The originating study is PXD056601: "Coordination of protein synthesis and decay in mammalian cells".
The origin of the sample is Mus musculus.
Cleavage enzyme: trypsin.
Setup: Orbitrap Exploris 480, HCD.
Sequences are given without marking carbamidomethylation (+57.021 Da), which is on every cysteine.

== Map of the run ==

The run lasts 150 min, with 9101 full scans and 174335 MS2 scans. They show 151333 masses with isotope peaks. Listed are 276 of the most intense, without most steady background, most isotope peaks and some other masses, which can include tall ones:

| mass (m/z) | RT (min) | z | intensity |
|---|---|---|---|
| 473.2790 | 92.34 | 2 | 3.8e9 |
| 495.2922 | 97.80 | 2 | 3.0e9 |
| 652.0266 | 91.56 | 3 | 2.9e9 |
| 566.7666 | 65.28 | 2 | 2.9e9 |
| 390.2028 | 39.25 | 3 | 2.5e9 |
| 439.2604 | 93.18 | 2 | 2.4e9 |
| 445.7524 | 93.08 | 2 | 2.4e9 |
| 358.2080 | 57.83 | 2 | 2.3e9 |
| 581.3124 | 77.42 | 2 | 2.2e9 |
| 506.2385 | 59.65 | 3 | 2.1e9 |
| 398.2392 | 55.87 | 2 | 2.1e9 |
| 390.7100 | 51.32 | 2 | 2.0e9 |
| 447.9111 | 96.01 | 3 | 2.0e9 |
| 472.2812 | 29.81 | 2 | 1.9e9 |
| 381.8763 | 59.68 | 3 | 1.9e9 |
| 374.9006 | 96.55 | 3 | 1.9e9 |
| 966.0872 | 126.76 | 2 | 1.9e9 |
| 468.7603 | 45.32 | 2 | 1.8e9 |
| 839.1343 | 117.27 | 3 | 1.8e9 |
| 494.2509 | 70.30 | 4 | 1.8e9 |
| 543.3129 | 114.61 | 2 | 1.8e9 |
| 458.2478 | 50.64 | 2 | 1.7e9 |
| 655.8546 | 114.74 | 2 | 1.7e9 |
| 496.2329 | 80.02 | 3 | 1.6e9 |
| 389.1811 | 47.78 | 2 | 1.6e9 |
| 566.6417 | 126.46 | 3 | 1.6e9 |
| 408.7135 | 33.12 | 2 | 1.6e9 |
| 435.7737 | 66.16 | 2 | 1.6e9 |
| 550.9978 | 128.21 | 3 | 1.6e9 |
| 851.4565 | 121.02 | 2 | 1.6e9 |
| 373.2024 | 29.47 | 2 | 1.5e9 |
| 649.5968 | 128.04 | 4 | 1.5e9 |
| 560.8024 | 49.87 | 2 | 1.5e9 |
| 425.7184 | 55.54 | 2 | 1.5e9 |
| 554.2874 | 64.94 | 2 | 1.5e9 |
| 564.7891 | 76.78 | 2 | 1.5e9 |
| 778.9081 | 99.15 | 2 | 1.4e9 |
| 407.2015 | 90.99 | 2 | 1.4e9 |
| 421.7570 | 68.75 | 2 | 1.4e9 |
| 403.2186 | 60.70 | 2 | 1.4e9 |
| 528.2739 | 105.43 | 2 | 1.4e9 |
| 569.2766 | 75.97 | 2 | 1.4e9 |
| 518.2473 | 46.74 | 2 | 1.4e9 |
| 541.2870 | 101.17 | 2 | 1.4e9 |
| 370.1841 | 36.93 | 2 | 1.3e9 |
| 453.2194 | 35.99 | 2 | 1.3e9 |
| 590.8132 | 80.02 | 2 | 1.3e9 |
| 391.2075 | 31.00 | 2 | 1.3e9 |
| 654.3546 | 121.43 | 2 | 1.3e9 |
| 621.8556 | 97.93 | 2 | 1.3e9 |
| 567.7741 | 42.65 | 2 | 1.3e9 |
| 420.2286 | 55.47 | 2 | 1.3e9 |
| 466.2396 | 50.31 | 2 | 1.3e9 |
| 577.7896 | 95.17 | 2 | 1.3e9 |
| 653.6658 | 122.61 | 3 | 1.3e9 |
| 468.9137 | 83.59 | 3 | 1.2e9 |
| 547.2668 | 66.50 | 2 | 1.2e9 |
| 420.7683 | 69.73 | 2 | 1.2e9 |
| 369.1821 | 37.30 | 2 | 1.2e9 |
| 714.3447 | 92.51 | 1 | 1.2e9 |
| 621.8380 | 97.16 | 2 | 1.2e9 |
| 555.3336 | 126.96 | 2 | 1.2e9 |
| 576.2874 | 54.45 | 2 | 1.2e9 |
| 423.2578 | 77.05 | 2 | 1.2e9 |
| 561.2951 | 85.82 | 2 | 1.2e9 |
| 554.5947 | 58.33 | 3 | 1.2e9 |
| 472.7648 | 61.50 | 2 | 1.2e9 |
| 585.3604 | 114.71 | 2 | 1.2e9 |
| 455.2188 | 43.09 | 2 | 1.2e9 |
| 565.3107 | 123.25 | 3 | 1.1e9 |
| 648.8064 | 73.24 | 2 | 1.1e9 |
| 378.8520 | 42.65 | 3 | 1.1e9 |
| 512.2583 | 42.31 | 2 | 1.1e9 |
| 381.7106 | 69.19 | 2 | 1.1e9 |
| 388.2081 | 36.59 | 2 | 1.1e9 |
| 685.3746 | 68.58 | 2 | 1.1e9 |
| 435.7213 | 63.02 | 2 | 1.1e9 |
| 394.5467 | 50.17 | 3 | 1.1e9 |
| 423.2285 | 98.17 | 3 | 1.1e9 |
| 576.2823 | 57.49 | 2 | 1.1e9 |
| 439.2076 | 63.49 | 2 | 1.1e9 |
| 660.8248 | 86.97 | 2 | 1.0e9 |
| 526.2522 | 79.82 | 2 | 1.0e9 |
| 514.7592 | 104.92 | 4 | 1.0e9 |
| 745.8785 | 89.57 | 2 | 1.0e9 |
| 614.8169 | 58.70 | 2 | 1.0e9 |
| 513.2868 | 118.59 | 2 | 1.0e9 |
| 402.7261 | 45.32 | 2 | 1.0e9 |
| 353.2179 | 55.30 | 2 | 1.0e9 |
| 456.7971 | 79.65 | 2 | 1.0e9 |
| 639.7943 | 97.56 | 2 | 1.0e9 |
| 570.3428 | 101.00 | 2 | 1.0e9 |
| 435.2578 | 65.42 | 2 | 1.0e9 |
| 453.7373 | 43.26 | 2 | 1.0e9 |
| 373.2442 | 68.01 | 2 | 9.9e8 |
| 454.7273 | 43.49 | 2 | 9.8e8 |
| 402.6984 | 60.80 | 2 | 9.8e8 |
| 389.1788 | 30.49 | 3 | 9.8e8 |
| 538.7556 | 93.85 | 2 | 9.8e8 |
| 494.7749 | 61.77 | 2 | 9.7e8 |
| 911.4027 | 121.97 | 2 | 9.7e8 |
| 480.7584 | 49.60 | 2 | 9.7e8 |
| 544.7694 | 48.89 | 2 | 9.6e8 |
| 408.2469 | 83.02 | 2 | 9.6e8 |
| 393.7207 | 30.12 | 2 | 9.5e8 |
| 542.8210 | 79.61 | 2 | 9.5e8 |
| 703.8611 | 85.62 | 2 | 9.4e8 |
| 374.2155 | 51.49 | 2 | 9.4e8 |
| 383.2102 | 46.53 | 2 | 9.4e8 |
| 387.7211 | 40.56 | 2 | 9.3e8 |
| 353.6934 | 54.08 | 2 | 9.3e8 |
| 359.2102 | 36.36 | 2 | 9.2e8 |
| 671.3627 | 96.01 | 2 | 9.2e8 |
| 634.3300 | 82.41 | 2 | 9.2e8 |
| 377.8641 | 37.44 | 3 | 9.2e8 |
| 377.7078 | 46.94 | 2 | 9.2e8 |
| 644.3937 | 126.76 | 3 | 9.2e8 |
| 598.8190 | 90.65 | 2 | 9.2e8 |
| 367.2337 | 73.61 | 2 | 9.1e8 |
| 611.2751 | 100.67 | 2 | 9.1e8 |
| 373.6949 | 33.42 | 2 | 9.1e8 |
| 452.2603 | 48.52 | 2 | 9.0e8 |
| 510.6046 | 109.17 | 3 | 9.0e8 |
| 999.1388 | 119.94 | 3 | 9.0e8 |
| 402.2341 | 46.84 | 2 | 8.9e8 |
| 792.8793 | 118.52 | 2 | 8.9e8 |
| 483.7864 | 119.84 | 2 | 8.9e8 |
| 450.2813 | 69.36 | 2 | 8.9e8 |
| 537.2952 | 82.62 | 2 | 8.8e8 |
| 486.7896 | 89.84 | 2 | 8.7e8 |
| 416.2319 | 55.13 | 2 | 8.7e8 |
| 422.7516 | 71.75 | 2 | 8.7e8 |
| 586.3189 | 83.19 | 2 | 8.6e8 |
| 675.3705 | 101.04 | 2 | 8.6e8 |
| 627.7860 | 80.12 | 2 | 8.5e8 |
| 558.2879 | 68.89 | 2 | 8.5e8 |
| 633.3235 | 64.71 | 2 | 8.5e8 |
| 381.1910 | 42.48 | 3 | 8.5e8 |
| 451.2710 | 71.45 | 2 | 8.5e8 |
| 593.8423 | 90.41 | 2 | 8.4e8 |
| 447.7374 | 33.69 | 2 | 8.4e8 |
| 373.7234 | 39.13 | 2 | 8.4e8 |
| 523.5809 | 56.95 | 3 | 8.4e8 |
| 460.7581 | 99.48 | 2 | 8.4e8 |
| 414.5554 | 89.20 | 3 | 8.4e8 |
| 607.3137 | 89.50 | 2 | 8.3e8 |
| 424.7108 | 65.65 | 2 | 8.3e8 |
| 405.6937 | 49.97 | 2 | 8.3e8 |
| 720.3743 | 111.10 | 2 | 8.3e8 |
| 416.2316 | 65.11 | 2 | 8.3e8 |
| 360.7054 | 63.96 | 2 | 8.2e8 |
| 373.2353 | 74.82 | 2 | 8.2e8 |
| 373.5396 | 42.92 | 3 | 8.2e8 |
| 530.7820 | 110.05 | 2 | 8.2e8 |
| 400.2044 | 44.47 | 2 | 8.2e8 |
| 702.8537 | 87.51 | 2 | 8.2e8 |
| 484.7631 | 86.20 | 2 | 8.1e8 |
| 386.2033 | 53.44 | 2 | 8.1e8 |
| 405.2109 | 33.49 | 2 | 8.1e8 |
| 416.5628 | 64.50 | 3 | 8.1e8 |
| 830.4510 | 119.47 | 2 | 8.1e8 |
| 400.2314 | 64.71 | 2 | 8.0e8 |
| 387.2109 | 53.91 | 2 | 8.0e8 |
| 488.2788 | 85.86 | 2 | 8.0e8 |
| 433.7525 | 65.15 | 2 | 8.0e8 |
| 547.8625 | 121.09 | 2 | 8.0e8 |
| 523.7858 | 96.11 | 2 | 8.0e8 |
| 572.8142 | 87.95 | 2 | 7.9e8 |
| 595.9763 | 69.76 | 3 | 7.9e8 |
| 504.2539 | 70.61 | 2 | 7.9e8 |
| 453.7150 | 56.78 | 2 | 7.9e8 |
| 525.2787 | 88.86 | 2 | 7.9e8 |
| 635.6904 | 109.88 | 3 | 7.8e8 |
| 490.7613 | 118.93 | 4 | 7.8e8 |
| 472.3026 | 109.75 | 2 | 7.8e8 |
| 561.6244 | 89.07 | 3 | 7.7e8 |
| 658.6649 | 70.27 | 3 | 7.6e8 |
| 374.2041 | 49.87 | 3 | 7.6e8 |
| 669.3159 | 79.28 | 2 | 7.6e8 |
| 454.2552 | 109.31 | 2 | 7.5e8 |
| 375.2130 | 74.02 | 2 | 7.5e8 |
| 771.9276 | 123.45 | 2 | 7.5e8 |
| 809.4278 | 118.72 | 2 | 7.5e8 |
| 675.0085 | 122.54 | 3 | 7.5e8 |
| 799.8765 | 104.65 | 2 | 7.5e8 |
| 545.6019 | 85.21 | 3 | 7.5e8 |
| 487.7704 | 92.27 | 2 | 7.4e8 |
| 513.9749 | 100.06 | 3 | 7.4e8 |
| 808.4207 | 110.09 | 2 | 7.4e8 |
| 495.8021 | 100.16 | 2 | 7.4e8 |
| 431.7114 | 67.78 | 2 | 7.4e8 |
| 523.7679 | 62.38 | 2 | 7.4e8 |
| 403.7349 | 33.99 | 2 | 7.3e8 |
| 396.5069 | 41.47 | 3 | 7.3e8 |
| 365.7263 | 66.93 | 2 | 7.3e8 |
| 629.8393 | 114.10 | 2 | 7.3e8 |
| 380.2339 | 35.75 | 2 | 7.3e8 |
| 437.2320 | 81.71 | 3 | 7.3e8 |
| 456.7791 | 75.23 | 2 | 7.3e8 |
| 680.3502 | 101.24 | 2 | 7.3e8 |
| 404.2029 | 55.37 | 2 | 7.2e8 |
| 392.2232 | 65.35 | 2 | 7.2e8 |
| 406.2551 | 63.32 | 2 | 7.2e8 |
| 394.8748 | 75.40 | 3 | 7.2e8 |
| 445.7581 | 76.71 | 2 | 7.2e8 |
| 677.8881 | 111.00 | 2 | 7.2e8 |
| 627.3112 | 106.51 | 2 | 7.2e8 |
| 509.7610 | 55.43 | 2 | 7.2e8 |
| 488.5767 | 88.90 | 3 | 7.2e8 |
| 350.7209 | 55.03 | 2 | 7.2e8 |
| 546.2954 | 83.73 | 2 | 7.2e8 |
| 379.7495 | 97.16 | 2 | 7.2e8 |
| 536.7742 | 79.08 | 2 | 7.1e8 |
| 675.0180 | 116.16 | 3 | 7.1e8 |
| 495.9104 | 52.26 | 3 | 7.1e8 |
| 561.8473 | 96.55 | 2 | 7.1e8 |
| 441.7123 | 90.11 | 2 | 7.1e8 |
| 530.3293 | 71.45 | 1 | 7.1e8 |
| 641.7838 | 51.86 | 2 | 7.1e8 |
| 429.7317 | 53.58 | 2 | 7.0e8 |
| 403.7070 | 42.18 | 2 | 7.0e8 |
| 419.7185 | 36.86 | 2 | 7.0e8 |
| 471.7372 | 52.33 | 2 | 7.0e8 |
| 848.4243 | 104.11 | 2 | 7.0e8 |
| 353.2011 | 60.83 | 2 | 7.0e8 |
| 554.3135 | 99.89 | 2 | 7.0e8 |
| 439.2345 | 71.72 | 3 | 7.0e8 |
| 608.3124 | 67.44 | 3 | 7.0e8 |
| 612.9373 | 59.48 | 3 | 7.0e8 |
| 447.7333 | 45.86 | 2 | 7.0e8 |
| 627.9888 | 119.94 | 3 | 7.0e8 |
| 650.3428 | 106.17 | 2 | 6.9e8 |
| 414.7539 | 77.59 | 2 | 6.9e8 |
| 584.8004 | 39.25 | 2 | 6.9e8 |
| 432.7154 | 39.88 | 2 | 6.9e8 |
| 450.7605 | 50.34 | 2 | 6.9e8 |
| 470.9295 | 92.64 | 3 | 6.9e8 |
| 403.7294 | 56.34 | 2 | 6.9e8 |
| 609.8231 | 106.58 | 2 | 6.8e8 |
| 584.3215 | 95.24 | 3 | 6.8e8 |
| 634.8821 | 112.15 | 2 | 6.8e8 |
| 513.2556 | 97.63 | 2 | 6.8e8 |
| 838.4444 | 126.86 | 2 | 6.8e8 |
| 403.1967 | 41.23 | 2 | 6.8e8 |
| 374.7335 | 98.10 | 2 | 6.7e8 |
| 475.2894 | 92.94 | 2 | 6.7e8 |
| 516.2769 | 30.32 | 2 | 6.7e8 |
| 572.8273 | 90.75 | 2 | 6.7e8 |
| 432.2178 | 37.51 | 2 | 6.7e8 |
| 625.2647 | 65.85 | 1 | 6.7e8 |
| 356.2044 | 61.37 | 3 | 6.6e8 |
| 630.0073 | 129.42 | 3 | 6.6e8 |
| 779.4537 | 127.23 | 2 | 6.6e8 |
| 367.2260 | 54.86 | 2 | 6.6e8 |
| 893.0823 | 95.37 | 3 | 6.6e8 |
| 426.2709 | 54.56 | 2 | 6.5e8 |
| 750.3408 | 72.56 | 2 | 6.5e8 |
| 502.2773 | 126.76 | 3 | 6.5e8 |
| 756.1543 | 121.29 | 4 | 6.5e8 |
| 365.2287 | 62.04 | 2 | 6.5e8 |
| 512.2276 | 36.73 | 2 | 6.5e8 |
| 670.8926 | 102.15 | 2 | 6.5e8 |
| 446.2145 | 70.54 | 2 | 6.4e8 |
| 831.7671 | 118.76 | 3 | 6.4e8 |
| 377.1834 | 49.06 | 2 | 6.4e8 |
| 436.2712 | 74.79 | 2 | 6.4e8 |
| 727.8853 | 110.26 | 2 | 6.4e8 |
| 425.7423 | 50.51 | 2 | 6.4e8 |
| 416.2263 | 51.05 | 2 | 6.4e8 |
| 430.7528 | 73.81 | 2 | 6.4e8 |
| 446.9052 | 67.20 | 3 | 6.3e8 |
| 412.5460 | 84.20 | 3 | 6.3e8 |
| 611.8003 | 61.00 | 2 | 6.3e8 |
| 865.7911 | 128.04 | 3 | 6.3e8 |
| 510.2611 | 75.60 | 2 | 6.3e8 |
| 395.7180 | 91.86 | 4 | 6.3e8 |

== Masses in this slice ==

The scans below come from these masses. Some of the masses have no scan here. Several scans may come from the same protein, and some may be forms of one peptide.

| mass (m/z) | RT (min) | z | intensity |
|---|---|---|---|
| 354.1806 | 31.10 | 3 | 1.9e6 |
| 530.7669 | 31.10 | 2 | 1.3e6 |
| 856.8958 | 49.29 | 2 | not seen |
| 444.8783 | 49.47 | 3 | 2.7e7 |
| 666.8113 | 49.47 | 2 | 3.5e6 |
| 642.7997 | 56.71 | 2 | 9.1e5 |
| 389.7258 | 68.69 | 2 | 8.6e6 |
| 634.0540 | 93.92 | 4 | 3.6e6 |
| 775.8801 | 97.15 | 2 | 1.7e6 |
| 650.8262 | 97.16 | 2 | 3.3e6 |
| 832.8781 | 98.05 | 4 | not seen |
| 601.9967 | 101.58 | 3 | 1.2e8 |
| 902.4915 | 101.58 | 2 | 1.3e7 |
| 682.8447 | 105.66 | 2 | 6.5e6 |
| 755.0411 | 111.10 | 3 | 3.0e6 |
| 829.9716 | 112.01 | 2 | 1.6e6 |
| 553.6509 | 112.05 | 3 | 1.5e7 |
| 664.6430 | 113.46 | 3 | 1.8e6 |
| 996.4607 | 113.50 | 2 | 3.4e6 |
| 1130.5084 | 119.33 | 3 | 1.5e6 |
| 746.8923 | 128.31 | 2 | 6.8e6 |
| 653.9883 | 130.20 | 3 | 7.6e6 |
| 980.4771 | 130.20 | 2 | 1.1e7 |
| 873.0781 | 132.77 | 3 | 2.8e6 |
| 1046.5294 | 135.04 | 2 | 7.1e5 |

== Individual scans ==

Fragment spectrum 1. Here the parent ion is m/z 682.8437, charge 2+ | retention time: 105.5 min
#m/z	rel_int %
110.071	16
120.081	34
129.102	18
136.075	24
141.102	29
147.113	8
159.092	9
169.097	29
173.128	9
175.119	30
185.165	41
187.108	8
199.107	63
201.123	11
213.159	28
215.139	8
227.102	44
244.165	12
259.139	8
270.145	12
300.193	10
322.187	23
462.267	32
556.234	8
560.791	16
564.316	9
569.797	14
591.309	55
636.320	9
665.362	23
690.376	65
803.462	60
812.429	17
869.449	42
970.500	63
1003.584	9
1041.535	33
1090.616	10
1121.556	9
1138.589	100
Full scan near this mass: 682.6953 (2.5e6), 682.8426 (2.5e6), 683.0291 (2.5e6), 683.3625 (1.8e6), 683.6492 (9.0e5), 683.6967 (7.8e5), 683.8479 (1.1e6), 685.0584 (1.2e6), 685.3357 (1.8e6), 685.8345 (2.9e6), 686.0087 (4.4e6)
Candidate: PEPATGFTLEFR (confidence 0.99)
Source protein: Fascin (Fscn1, Q61553)
Explained peaks: y10 = 1138.589; y8 = 970.500; a2 = 199.107; b2 = 227.102; y7 = 869.449; immonium F = 120.081; y9 = 1041.535; y1 = 175.119; internal PA = 169.097; internal PA-CO = 141.102; y2 = 322.187; y5 = 665.362; y6 = 812.429; y10-H2O²⁺ = 560.791; y10²⁺ = 569.797; internal PAT = 270.145; y4 = 564.316; y10-NH3 = 1121.556; internal TL = 215.139

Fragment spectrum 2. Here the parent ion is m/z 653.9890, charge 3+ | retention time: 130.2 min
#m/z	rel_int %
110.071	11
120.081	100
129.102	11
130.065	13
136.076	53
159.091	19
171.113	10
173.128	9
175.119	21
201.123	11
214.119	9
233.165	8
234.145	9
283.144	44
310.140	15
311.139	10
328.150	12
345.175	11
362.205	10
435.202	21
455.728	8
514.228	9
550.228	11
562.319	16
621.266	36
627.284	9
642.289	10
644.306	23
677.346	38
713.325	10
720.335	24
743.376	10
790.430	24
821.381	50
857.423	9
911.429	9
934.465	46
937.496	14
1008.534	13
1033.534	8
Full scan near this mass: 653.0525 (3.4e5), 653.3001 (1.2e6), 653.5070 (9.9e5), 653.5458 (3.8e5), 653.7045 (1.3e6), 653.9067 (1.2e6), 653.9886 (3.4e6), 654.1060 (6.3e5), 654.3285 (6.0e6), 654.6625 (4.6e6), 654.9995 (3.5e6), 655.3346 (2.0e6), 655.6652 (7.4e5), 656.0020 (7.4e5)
Candidate: FYPTEWQAFIDSLQSK (confidence 0.99)
Source protein: Nucleolar protein 16 (Nop16, Q9CPT5)
Explained peaks: immonium F = 120.081; immonium Y = 136.076; a2 = 283.144; y6 = 677.346; y7 = 790.430; immonium W = 159.091; y5 = 562.319; internal PTE-H2O = 310.140; y8 = 937.496; y9 = 1008.534; internal PTE = 328.150; internal SL = 201.123; y1-H2O = 129.102; y3-NH3 = 345.175; b2 = 311.139; internal PTEWQ = 642.289; y3 = 362.205; internal PTEWQA = 713.325; internal PTEW = 514.228; y2 = 234.145; internal SL-CO = 173.128
Apparently also in the isolation window: QMAEIAVNAVLTVADMER/3 at m/z 654.33, with y1 = 175.119; y3 = 435.202; y4 = 550.228; y5 = 621.266; b6 = 644.306; y6 = 720.335; b7 = 743.376; y7 = 821.381; b8 = 857.423; y8 = 934.465; y9 = 1033.534

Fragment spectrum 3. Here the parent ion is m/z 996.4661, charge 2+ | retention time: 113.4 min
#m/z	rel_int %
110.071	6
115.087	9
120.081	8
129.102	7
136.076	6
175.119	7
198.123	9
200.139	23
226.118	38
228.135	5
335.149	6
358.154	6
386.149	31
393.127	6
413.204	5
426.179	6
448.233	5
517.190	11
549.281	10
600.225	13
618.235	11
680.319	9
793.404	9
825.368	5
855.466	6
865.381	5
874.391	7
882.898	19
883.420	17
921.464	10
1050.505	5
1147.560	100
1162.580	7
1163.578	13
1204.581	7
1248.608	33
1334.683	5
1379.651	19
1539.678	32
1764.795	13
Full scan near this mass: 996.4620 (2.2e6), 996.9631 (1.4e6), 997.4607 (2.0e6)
Candidate: NIPQCMTPEQLMTLCR (confidence 0.99)
Source protein: HEAT repeat-containing protein 3 (Heatr3, Q8BQM4)
Explained peaks: y9 = 1147.560; internal PQ = 226.118; y10 = 1248.608; y12 = 1539.678; internal PQC = 386.149; a2 = 200.139; y14²⁺ = 882.898; y11 = 1379.651; y14 = 1764.795; internal PQCMT = 618.235; internal PQCM = 517.190; y7 = 921.464; y4 = 549.281; internal PQ-CO = 198.123; y5 = 680.319; y6 = 793.404; y14-NH3²⁺ = 874.391; y1 = 175.119; y2 = 335.149; internal CMT = 393.127; b2 = 228.135; y13-H2O²⁺ = 825.368; y3 = 448.233; y8 = 1050.505

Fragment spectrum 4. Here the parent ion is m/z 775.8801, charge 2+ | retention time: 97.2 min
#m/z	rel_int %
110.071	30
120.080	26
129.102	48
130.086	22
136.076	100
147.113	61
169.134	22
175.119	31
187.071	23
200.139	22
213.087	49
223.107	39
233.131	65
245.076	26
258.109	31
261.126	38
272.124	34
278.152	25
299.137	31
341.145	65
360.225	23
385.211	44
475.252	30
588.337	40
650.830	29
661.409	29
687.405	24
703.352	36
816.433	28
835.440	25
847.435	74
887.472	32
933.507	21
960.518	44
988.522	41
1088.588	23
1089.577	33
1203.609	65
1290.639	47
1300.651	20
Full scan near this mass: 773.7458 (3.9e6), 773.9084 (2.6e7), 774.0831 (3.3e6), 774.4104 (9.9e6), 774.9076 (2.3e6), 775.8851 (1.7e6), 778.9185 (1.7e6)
Candidate: YSPDQLCVLDNVK (confidence 0.99)
Source protein: HEAT repeat-containing protein 3 (Heatr3, Q8BQM4)
Explained peaks: immonium Y = 136.076; y7 = 847.435; internal PDQ = 341.145; y10 = 1203.609; y1 = 147.113; y1-H2O = 129.102; y8 = 960.518; y5 = 588.337; a2 = 223.107; y4 = 475.252; y11²⁺ = 650.830; y6 = 687.405; y3 = 360.225; y9 = 1088.588; y1-NH3 = 130.086; y11 = 1300.651

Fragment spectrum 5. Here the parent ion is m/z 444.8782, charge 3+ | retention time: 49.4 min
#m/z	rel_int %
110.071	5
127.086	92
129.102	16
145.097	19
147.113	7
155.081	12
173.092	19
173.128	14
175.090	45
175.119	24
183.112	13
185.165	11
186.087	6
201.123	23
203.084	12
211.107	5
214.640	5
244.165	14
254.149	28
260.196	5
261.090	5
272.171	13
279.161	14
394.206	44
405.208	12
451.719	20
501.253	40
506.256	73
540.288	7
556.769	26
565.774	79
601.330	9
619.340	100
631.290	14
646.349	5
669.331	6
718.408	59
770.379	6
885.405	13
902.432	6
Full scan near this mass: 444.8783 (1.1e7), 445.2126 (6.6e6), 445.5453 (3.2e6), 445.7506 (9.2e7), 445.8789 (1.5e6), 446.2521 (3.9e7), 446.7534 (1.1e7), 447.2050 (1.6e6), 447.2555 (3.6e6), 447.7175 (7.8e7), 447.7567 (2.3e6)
Candidate: AMEVDTEERPR (confidence 0.99)
Source protein: Nucleolar protein 16 (Nop16, Q9CPT5)
Explained peaks: y9²⁺ = 565.774; a2 = 175.090; y6²⁺ = 394.206; y8²⁺ = 501.253; y9-H2O²⁺ = 556.769; y1 = 175.119; y7²⁺ = 451.719; y10²⁺ = 631.290; y4²⁺ = 279.161; y7-NH3 = 885.405; y2 = 272.171; b2 = 203.084; y4-NH3 = 540.288; y6-NH3 = 770.379; y5-NH3 = 669.331; y7 = 902.432; internal ME = 261.090; y3²⁺ = 214.640
Apparently also in the isolation window: ATVLTTER/2 at m/z 445.75, with b2 = 173.092; y3 = 405.208; y4 = 506.256; y5 = 619.340; y6 = 718.408

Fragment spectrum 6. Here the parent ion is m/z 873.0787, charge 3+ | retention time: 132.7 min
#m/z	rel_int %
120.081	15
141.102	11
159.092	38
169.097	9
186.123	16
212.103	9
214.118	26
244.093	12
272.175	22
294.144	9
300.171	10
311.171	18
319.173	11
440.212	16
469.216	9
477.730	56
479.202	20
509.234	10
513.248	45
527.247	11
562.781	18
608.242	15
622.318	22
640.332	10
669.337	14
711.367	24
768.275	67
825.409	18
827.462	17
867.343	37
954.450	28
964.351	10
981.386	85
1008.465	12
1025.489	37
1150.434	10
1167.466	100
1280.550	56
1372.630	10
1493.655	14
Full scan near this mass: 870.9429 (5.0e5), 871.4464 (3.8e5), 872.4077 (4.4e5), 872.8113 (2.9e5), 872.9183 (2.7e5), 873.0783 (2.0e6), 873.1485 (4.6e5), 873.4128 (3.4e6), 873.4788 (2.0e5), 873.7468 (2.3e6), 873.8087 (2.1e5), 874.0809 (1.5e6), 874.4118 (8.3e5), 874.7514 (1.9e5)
Candidate: NPVESIANEAVNVLWNVCECSGR (confidence 0.98)
Source protein: HEAT repeat-containing protein 3 (Heatr3, Q8BQM4)
Explained peaks: y9 = 1167.466; y8 = 981.386; y6 = 768.275; y10 = 1280.550; immonium W = 159.092; b10 = 1025.489; y7 = 867.343; b9 = 954.450; internal VN = 214.118; b7 = 711.367; b6-H2O = 622.318; internal LW-CO = 272.175; y4 = 479.202; b3 = 311.171; b8 = 825.409; internal VN-CO = 186.123; b4 = 440.212; y5 = 608.242; y12 = 1493.655; internal NE = 244.093; b10-NH3 = 1008.465; y3 = 319.173; b5 = 527.247; b6 = 640.332; b5-H2O = 509.234; internal LW = 300.171; y8-NH3 = 964.351; y9-NH3 = 1150.434; b2 = 212.103; b3-NH3 = 294.144

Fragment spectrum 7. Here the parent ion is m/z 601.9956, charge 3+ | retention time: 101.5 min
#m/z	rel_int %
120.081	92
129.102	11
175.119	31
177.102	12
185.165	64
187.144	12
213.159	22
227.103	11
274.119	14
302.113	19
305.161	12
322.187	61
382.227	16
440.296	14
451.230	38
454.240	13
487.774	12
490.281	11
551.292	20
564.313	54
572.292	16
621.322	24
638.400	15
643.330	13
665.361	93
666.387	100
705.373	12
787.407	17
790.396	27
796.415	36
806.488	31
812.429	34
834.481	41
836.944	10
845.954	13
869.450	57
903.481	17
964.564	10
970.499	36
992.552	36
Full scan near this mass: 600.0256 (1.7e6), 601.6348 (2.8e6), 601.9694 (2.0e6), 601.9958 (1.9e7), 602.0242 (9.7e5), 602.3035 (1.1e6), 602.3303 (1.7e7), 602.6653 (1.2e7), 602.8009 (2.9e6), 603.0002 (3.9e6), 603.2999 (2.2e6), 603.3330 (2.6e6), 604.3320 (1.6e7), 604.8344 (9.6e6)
Compared with scan 1, the neutral mass is about 439.29 Da heavier. The peaks in common include that scan's y1, y2, y4, y5, y6, y7 and y8. Shifted by that mass: scan 1's b2 to 666.387 (b6 here).
Candidate: LVARPEPATGFTLEFR (confidence 0.99)
Source protein: Fascin (Fscn1, Q61553)
Explained peaks: b6 = 666.387; y5 = 665.361; immonium F = 120.081; a2 = 185.165; y2 = 322.187; y7 = 869.450; y4 = 564.313; b8 = 834.481; y3 = 451.230; b10 = 992.552; y14²⁺ = 796.415; y8 = 970.499; y6 = 812.429; y1 = 175.119; a8 = 806.488; b2 = 213.159; y14-H2O²⁺ = 787.407; b7²⁺ = 382.227; a6 = 638.400; b4 = 440.296; internal ARPE = 454.240; y15²⁺ = 845.954; y2-NH3 = 305.161; b10-H2O²⁺ = 487.774; internal PE = 227.103; y15-H2O²⁺ = 836.944

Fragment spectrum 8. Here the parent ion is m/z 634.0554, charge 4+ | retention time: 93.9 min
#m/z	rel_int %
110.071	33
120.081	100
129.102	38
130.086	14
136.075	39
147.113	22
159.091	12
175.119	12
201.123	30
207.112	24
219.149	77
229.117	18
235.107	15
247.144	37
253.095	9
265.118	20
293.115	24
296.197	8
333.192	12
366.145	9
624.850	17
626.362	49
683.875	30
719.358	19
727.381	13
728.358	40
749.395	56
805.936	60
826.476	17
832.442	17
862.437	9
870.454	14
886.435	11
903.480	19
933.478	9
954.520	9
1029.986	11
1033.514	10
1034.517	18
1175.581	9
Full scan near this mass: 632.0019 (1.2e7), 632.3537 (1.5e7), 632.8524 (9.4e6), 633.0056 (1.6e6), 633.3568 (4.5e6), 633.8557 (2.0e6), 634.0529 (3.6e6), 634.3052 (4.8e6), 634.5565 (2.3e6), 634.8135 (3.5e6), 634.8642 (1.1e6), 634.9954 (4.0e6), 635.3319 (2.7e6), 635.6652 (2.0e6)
Candidate: VFVESSETVDHQAAFTDSHLWK (confidence 0.90)
Source protein: Ubiquitin carboxyl-terminal hydrolase 47 (Usp47, Q8BY87)
Explained peaks: immonium F = 120.081; a2 = 219.149; y1-H2O = 129.102; b2 = 247.144; immonium H = 110.071; y1 = 147.113; y1-NH3 = 130.086; y2 = 333.192; immonium W = 159.091; y18²⁺ = 1029.986; y7 = 886.435; y8 = 1033.514; y10 = 1175.581

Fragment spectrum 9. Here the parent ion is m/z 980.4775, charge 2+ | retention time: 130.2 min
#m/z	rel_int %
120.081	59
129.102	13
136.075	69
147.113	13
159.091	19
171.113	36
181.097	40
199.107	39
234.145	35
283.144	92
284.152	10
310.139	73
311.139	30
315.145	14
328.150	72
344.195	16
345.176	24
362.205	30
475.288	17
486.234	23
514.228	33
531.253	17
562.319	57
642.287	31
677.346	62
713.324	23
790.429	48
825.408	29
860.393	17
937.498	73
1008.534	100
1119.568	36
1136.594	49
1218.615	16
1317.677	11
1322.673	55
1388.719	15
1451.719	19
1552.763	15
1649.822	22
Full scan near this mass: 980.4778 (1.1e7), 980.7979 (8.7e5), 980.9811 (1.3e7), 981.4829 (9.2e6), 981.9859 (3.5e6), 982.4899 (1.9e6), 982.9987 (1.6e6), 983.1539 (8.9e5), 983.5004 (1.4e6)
Same neutral mass as scan 2, in a different charge state and at about the same time. Recurring here: that scan's b2, y2, y3, y5, y6, y7, y8 and y9.
Candidate: FYPTEWQAFIDSLQSK (confidence 0.99)
Source protein: Nucleolar protein 16 (Nop16, Q9CPT5)
Explained peaks: y9 = 1008.534; a2 = 283.144; y8 = 937.498; internal PTE-H2O = 310.139; internal PTE = 328.150; immonium Y = 136.075; y6 = 677.346; immonium F = 120.081; y5 = 562.319; y11 = 1322.673; y10 = 1136.594; y7 = 790.429; internal PT-H2O = 181.097; internal PT = 199.107; internal PT-CO = 171.113; y10-NH3 = 1119.568; y2 = 234.145; internal PTEW = 514.228; internal PTEWQ = 642.287; b2 = 311.139; y3 = 362.205; y14²⁺ = 825.408; y3-NH3 = 345.176; internal PTEWQA = 713.324; y14 = 1649.822; immonium W = 159.091; y12 = 1451.719; y4 = 475.288; y3-H2O = 344.195; y13 = 1552.763; internal WQ = 315.145; y1 = 147.113; y1-H2O = 129.102

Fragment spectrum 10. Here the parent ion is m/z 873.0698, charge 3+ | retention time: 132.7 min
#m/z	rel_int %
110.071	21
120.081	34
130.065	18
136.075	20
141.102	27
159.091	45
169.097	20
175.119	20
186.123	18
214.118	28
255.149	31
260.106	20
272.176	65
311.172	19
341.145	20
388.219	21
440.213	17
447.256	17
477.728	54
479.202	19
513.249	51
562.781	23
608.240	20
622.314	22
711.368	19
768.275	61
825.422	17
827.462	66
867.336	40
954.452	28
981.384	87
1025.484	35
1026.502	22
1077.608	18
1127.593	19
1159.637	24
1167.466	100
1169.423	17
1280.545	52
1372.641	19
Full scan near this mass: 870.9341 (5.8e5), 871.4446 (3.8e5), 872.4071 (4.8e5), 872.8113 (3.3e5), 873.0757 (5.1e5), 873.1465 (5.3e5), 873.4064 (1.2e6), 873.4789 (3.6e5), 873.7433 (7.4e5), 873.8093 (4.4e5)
The same precursor as scan 6 and at about the same time. Recurring here: that scan's b10, y4, y5, y6, y7, y8, y9 and y10.
Candidate: NPVESIANEAVNVLWNVCECSGR (confidence 0.90)
Source protein: HEAT repeat-containing protein 3 (Heatr3, Q8BQM4)
Explained peaks: y9 = 1167.466; y8 = 981.384; y6 = 768.275; y10 = 1280.545; immonium W = 159.091; y7 = 867.336; b10 = 1025.484; internal VN = 214.118; b9 = 954.452; b6-H2O = 622.314; internal VC = 260.106; y5 = 608.240; y1 = 175.119; b3 = 311.172; b7 = 711.368; y4 = 479.202; internal VN-CO = 186.123; b4 = 440.213

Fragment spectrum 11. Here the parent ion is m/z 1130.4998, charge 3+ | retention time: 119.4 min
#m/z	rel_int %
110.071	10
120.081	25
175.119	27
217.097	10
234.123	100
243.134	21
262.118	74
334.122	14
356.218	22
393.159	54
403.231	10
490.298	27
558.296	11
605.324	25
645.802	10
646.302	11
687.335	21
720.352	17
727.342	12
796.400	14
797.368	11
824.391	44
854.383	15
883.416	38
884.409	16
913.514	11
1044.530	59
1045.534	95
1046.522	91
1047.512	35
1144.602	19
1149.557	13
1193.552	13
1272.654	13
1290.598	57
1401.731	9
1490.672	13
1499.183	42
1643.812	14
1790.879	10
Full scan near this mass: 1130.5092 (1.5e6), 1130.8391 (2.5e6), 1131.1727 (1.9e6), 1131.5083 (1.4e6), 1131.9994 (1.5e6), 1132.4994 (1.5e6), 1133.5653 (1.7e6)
Candidate: NFMPPSYIEHPLDSNENNPFYYDDTTLR (confidence 0.90)
Source protein: FXYD domain-containing ion transport regulator 5 (Fxyd5, P97808)
Explained peaks: a2 = 234.123; b2 = 262.118; y10 = 1290.598; b3 = 393.159; y25²⁺ = 1499.183; y7 = 883.416; y1 = 175.119; y4 = 490.298; y5 = 605.324; immonium F = 120.081; internal IE = 243.134; internal PPSYIE = 687.335; y6 = 720.352; y9 = 1193.552; y25-NH3²⁺ = 1490.672; internal PSYIEH = 727.342; internal PPSYI = 558.296; y10²⁺+i = 646.302; immonium H = 110.071; y10²⁺ = 645.802

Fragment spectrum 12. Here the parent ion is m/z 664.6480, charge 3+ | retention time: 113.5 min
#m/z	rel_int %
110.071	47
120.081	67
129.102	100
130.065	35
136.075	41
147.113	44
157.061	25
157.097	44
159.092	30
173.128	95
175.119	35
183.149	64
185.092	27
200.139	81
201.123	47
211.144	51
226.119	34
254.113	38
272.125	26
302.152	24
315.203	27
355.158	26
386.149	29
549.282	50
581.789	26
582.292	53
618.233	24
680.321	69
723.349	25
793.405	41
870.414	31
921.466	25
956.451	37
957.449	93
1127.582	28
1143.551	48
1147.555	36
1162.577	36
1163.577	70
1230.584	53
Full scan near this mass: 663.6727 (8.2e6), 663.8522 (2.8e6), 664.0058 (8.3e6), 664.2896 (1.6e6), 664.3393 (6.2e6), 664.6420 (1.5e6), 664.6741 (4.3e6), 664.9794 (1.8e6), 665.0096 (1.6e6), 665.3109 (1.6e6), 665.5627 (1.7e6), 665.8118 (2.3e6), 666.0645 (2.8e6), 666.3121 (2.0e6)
Same neutral mass as scan 3, at another charge and at about the same time. Shared peaks include that scan's y1, y4, y5, y6, y7 and y9.
Candidate: NIPQCMTPEQLMTLCR (confidence 0.90)
Source protein: HEAT repeat-containing protein 3 (Heatr3, Q8BQM4)
Explained peaks: a2 = 200.139; y5 = 680.321; y4 = 549.282; y6 = 793.405; y9 = 1147.555; y1 = 175.119; internal PQC = 386.149; internal PEQ = 355.158; y7 = 921.466; internal PQCMT = 618.233

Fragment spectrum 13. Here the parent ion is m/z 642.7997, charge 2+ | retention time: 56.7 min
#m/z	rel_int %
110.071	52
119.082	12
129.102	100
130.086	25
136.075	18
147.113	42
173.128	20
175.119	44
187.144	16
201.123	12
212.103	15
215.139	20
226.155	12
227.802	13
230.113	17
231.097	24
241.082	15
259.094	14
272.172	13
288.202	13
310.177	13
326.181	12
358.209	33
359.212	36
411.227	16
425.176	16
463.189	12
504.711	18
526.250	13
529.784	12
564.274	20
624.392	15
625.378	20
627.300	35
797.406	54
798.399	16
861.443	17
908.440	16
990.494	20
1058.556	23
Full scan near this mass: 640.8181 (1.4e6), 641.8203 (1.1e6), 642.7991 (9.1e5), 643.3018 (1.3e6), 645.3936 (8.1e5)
Candidate: EETQGITDTYK (confidence 0.99)
Source protein: Acetyl-coenzyme A transporter 1 (Slc33a1, Q99J27)
Explained peaks: y1-H2O = 129.102; y7 = 797.406; y1 = 147.113; y5 = 627.300; y1-NH3 = 130.086; a2 = 231.097; immonium Y = 136.075; y3 = 411.227; y8-NH3 = 908.440; b2-H2O = 241.082; b2 = 259.094; y4 = 526.250; y2 = 310.177

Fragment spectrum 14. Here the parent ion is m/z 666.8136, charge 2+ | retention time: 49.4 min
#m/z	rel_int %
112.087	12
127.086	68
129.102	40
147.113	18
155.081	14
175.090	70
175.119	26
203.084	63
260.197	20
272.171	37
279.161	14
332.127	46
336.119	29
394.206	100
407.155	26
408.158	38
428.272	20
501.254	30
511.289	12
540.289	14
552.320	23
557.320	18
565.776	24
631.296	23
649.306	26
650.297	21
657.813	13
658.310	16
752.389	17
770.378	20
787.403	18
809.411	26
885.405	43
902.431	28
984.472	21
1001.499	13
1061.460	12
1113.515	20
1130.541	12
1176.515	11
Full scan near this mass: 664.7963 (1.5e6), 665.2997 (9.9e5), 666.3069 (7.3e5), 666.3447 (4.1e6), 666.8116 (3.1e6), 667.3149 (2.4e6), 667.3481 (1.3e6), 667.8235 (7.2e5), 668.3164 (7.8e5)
The same neutral mass as scan 5, at another charge and at about the same time. The peaks in common include scan 5's b2, y1, y2, y6²⁺, y7, y8²⁺, y9²⁺ and y10²⁺.
Candidate: AMEVDTEERPR (confidence 0.99)
Source protein: Nucleolar protein 16 (Nop16, Q9CPT5)
Explained peaks: y6²⁺ = 394.206; a2 = 175.090; b2 = 203.084; b3 = 332.127; y7-NH3 = 885.405; y2 = 272.171; y8²⁺ = 501.254; y7 = 902.431; y1 = 175.119; y9²⁺ = 565.776; y10²⁺ = 631.296; y8-NH3 = 984.472; y9-NH3 = 1113.515; y6-NH3 = 770.378; y3 = 428.272; y6 = 787.403; y4 = 557.320; prec-H2O²⁺+i = 658.310; y4-NH3 = 540.289; y8 = 1001.499; prec-H2O²⁺ = 657.813; b9 = 1061.460; immonium R-NH3 = 112.087; y9 = 1130.541

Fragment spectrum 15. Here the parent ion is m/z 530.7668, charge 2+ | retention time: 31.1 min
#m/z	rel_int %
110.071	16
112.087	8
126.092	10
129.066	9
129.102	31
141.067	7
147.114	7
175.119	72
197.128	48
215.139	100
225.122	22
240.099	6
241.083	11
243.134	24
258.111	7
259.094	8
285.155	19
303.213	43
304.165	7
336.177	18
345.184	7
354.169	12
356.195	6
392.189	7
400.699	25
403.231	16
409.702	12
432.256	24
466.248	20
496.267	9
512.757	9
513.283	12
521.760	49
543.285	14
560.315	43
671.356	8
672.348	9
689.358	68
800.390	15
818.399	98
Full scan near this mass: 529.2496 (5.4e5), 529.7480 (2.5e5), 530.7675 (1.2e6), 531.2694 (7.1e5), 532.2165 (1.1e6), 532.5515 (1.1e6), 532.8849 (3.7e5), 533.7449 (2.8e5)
Candidate: ELEEQEKR (confidence 0.99)
Source protein: Ubiquitin carboxyl-terminal hydrolase 47 (Usp47, Q8BY87)
Explained peaks: a2 = 215.139; y6 = 818.399; y1 = 175.119; y5 = 689.358; prec-H2O²⁺ = 521.760; y2 = 303.213; y4 = 560.315; y6-H2O²⁺ = 400.699; y3 = 432.256; b2 = 243.134; b2-H2O = 225.122; y7²⁺ = 466.248; y5-H2O²⁺ = 336.177; y6-H2O = 800.390; y4-NH3 = 543.285; y6²⁺ = 409.702; b3-H2O = 354.169; internal EE-H2O = 241.083; internal EE = 259.094; immonium R-NH3 = 112.087; y5²⁺ = 345.184

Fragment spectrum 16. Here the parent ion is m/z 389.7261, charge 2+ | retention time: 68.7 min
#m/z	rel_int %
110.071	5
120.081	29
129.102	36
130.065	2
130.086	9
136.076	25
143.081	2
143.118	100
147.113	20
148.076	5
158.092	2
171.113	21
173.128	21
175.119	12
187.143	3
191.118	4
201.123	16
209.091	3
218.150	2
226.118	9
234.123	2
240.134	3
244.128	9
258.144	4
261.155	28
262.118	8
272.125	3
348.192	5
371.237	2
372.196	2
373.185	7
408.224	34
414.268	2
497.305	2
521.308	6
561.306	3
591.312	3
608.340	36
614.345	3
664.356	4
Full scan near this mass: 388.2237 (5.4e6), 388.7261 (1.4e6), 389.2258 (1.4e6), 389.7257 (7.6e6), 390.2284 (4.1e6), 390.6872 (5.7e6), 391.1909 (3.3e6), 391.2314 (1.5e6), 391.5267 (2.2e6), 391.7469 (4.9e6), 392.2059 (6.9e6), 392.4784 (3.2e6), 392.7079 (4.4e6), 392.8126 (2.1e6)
Candidate: AVSIFNK (confidence 0.95)
Source protein: HEAT repeat-containing protein 3 (Heatr3, Q8BQM4)
Explained peaks: a2 = 143.118; y5 = 608.340; y1-H2O = 129.102; y3 = 408.224; immonium F = 120.081; y2 = 261.155; internal SI-CO = 173.128; b2 = 171.113; y1 = 147.113; internal SI = 201.123; y1-NH3 = 130.086; y2-NH3 = 244.128; internal FN = 262.118; y4 = 521.308; internal SIF = 348.192; b3 = 258.144; b3-H2O = 240.134; y5-NH3 = 591.312; internal FN-CO = 234.123

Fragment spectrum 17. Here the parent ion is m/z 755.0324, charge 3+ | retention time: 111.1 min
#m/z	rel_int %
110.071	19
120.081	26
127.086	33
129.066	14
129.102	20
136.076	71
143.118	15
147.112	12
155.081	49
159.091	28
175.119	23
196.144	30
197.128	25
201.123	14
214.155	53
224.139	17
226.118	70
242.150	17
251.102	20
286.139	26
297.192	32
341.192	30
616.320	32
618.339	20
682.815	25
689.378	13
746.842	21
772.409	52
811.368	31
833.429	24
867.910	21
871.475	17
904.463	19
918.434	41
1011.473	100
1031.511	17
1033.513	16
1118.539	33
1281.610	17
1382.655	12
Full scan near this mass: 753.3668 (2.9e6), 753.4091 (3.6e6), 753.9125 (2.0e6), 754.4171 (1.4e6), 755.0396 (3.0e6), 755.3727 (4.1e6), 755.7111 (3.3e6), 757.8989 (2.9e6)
Candidate: unknown

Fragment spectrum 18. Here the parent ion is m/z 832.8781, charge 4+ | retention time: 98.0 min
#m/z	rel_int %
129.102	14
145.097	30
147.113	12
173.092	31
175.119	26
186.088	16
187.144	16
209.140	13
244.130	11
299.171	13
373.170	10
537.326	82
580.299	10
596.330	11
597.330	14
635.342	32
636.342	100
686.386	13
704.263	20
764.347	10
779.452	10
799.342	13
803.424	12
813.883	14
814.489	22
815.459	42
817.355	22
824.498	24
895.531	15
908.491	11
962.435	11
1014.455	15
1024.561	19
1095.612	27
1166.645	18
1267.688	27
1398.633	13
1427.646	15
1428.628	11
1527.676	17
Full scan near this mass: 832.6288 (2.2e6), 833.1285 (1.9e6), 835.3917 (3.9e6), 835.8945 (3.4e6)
Candidate: TAAESEDILANAN[Deamidated]GDDLVEDDEMEEIPHKR with an M+1 precursor (confidence 0.50); alternatively TAAESEDILANANGDDLVEDDEMEEIPHKR with an M+2 precursor (confidence 0.25); alternatively TAAESEDILAN[Deamidated]ANGDDLVEDDEMEEIPHKR with an M+1 precursor (confidence 0.10)
Deamidation and a 13C precursor both add about 1 Da.
Source protein: HEAT repeat-containing protein 3 (Heatr3, Q8BQM4)
Explained peaks, assuming the first: y4 = 537.326; b2 = 173.092; a2 = 145.097; y1 = 175.119; b8 = 817.355; b7 = 704.263; y12 = 1527.676; y13²⁺ = 813.883; b8-H2O = 799.342; internal LAN = 299.171; y11 = 1398.633; y7 = 908.491; b3 = 244.130; y12²⁺ = 764.347; b4 = 373.170; y6 = 779.452

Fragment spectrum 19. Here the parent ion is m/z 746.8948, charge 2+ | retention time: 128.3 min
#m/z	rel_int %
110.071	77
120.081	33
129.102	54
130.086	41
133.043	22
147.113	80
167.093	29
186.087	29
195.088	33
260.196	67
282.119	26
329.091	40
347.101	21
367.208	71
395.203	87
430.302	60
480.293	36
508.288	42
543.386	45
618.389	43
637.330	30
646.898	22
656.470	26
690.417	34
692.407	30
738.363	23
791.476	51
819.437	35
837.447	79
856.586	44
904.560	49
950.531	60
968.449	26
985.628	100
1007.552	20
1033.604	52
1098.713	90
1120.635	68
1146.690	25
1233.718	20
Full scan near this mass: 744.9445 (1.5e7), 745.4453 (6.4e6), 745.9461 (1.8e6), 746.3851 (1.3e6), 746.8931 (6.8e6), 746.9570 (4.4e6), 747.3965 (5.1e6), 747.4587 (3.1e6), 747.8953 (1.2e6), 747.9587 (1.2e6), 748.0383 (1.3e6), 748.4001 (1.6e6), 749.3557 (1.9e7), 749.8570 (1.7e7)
Candidate: EGCLEIVLQYLR (confidence 0.90)
Source protein: HEAT repeat-containing protein 3 (Heatr3, Q8BQM4)
Explained peaks: y8 = 1033.604; y6 = 791.476; y7 = 904.560; b3-H2O = 329.091; y5 = 692.407; y9 = 1146.690; immonium C(cam) = 133.043; b3 = 347.101

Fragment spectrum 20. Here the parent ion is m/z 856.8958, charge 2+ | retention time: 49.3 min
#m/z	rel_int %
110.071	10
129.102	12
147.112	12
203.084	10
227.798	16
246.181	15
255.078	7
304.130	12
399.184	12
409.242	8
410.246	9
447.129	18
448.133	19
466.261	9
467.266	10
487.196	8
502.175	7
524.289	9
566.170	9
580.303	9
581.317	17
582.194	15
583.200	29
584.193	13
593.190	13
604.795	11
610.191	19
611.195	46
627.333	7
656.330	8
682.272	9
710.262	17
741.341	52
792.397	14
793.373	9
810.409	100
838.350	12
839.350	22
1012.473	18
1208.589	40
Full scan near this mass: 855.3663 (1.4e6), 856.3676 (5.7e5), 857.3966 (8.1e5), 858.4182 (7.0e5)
Candidate: MATSNPVSDPGPHTSSK (confidence 0.90)
Source protein: FXYD domain-containing ion transport regulator 5 (Fxyd5, P97808)
Explained peaks: y8 = 810.409; y12 = 1208.589; y10 = 1012.473; y8-H2O = 792.397; y1 = 147.112; internal PVSD = 399.184; b3 = 304.130; y1-H2O = 129.102; y12²⁺ = 604.795; immonium H = 110.071; b2 = 203.084; y8-NH3 = 793.373; y6 = 656.330; b5-H2O = 487.196

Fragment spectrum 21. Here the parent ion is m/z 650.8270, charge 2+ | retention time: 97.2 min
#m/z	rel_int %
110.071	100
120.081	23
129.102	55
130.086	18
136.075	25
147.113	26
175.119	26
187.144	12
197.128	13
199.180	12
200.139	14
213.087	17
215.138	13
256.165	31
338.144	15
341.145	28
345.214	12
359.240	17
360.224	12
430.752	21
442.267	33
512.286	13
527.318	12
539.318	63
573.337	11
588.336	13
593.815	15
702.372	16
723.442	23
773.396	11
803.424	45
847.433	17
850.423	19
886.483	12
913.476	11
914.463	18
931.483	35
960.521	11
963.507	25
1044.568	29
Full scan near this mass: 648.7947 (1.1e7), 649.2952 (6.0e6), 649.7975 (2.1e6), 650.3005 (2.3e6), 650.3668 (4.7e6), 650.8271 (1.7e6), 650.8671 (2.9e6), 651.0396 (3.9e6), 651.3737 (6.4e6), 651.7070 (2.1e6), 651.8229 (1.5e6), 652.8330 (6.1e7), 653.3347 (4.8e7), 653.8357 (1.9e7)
Relative to scan 4, this peptide measures about 250.11 Da lighter. The peaks in common include that scan's y1, y3, y5, y7 and y8.
Candidate: PDQLCVLDNVK (confidence 0.99)
Source protein: HEAT repeat-containing protein 3 (Heatr3, Q8BQM4)
Explained peaks: y1-H2O = 129.102; b3 = 341.145; y1 = 147.113; y1-NH3 = 130.086; b2 = 213.087; y7 = 847.433; y5 = 588.336; y3 = 360.224; y8 = 960.521

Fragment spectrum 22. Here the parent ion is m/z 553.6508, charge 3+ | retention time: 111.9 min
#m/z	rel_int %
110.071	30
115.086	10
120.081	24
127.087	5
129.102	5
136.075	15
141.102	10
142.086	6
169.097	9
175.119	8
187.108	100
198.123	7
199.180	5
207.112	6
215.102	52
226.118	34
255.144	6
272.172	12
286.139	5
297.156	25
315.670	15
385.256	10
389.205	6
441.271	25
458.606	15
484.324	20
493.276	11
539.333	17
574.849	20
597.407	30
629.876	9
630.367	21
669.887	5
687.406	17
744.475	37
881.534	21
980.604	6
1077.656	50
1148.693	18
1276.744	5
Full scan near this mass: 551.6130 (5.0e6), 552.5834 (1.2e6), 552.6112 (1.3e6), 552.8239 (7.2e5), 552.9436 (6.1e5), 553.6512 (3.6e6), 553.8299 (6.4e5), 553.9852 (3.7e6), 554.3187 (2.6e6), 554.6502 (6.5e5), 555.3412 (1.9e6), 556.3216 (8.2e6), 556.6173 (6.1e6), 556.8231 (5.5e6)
Candidate: DVAPQAPVHFLVIPR (confidence 0.99)
Source protein: Adenosine 5'-monophosphoramidase HINT2 (Hint2, Q9D0S9)
Explained peaks: a2 = 187.108; b2 = 215.102; y9 = 1077.656; y6 = 744.475; internal PQ = 226.118; y5 = 597.407; immonium H = 110.071; internal APQ = 297.156; y7²⁺ = 441.271; immonium F = 120.081; y11-NH3²⁺ = 630.367; y7 = 881.534; y10²⁺ = 574.849; y4 = 484.324; y10 = 1148.693; y12²⁺ = 687.406; y9²⁺ = 539.333; y12³⁺ = 458.606; y2 = 272.172; internal PQAPV = 493.276; internal AP-CO = 141.102; y3 = 385.256; internal AP = 169.097; y1 = 175.119; internal PQ-CO = 198.123; y2-NH3 = 255.144; y8 = 980.604; y11 = 1276.744; b3 = 286.139

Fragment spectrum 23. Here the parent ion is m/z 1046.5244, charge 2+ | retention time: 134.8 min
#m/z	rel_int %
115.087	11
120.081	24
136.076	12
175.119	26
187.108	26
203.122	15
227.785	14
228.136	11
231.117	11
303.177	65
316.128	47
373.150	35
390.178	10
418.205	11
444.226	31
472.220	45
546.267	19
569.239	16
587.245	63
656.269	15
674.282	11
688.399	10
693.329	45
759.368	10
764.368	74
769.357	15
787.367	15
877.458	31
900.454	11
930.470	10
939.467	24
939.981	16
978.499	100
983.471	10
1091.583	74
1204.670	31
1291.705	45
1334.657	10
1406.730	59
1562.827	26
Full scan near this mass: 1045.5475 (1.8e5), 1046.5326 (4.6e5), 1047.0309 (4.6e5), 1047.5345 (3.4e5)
Candidate: DVPW[Dioxidation]GVDSLITLAFQDQR (confidence 0.85)
Source protein: Fascin (Fscn1, Q61553)
Explained peaks: y8 = 978.499; y9 = 1091.583; y6 = 764.368; y2 = 303.177; b5 = 587.245; y12 = 1406.730; internal PW[Dioxidation] = 316.128; y11 = 1291.705; y5 = 693.329; internal VPW[Dioxidation]G = 472.220; internal PW[Dioxidation]G = 373.150; y10 = 1204.670; y7 = 877.458; y1 = 175.119; a2 = 187.108; y14 = 1562.827; y16²⁺ = 939.467; immonium F = 120.081; y4 = 546.267; b5-H2O = 569.239; internal PW[Dioxidation]GVDS = 674.282; y3 = 418.205; y16-H2O²⁺ = 930.470

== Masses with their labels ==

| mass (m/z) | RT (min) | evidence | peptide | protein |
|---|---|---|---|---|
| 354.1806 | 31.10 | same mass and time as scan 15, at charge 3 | ELEEQEKR | Usp47 |
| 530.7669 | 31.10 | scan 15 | ELEEQEKR | Usp47 |
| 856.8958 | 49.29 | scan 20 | MATSNPVSDPGPHTSSK | Fxyd5 |
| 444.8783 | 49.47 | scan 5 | AMEVDTEERPR | Nop16 |
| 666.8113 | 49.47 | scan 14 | AMEVDTEERPR | Nop16 |
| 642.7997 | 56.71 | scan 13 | EETQGITDTYK | Slc33a1 |
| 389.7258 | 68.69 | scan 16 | AVSIFNK | Heatr3 |
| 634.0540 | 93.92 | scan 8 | VFVESSETVDHQAAFTDSHLWK | Usp47 |
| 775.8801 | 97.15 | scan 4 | YSPDQLCVLDNVK | Heatr3 |
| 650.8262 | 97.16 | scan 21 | PDQLCVLDNVK | Heatr3 |
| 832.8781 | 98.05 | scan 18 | TAAESEDILANAN[Deamidated]GDDLVEDDEMEEIPHKR with an M+1 precursor (uncertain) | Heatr3 |
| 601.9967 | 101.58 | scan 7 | LVARPEPATGFTLEFR | Fscn1 |
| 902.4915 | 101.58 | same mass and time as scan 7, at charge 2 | LVARPEPATGFTLEFR | Fscn1 |
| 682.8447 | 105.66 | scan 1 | PEPATGFTLEFR | Fscn1 |
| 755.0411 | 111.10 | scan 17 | not assigned | - |
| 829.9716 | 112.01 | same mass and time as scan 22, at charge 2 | DVAPQAPVHFLVIPR | Hint2 |
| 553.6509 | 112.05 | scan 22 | DVAPQAPVHFLVIPR | Hint2 |
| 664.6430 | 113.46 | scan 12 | NIPQCMTPEQLMTLCR | Heatr3 |
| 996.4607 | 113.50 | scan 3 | NIPQCMTPEQLMTLCR | Heatr3 |
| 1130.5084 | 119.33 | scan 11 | NFMPPSYIEHPLDSNENNPFYYDDTTLR | Fxyd5 |
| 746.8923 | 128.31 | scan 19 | EGCLEIVLQYLR | Heatr3 |
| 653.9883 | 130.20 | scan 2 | FYPTEWQAFIDSLQSK | Nop16 |
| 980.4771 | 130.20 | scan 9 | FYPTEWQAFIDSLQSK | Nop16 |
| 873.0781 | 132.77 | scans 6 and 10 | NPVESIANEAVNVLWNVCECSGR | Heatr3 |
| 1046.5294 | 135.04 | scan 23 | DVPW[Dioxidation]GVDSLITLAFQDQR | Fscn1 |

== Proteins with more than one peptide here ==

- Scans 1, 7 and 23: 3 peptides of Fascin (Fscn1, Q61553). These scans cover residues 168-185 and 202-217 of its 493 residues.
- Scans 2, 5, 9 and 14: 2 peptides of Nucleolar protein 16 (Nop16, Q9CPT5). These scans cover residues 75-85 and 158-173 of its 178 residues.
- Scans 3, 4, 6, 10, 12, 16, 18, 19 and 21: 7 peptides of HEAT repeat-containing protein 3 (Heatr3, Q8BQM4). These scans cover residues 153-194, 304-333, 529-544 and 648-660 of its 679 residues.
- Scans 8 and 15: 2 peptides of Ubiquitin carboxyl-terminal hydrolase 47 (Usp47, Q8BY87). These scans cover residues 591-598 and 792-813 of its 1376 residues.
- Scans 11 and 20: 2 peptides of FXYD domain-containing ion transport regulator 5 (Fxyd5, P97808). These scans cover residues 83-99 and 116-143 of its 178 residues.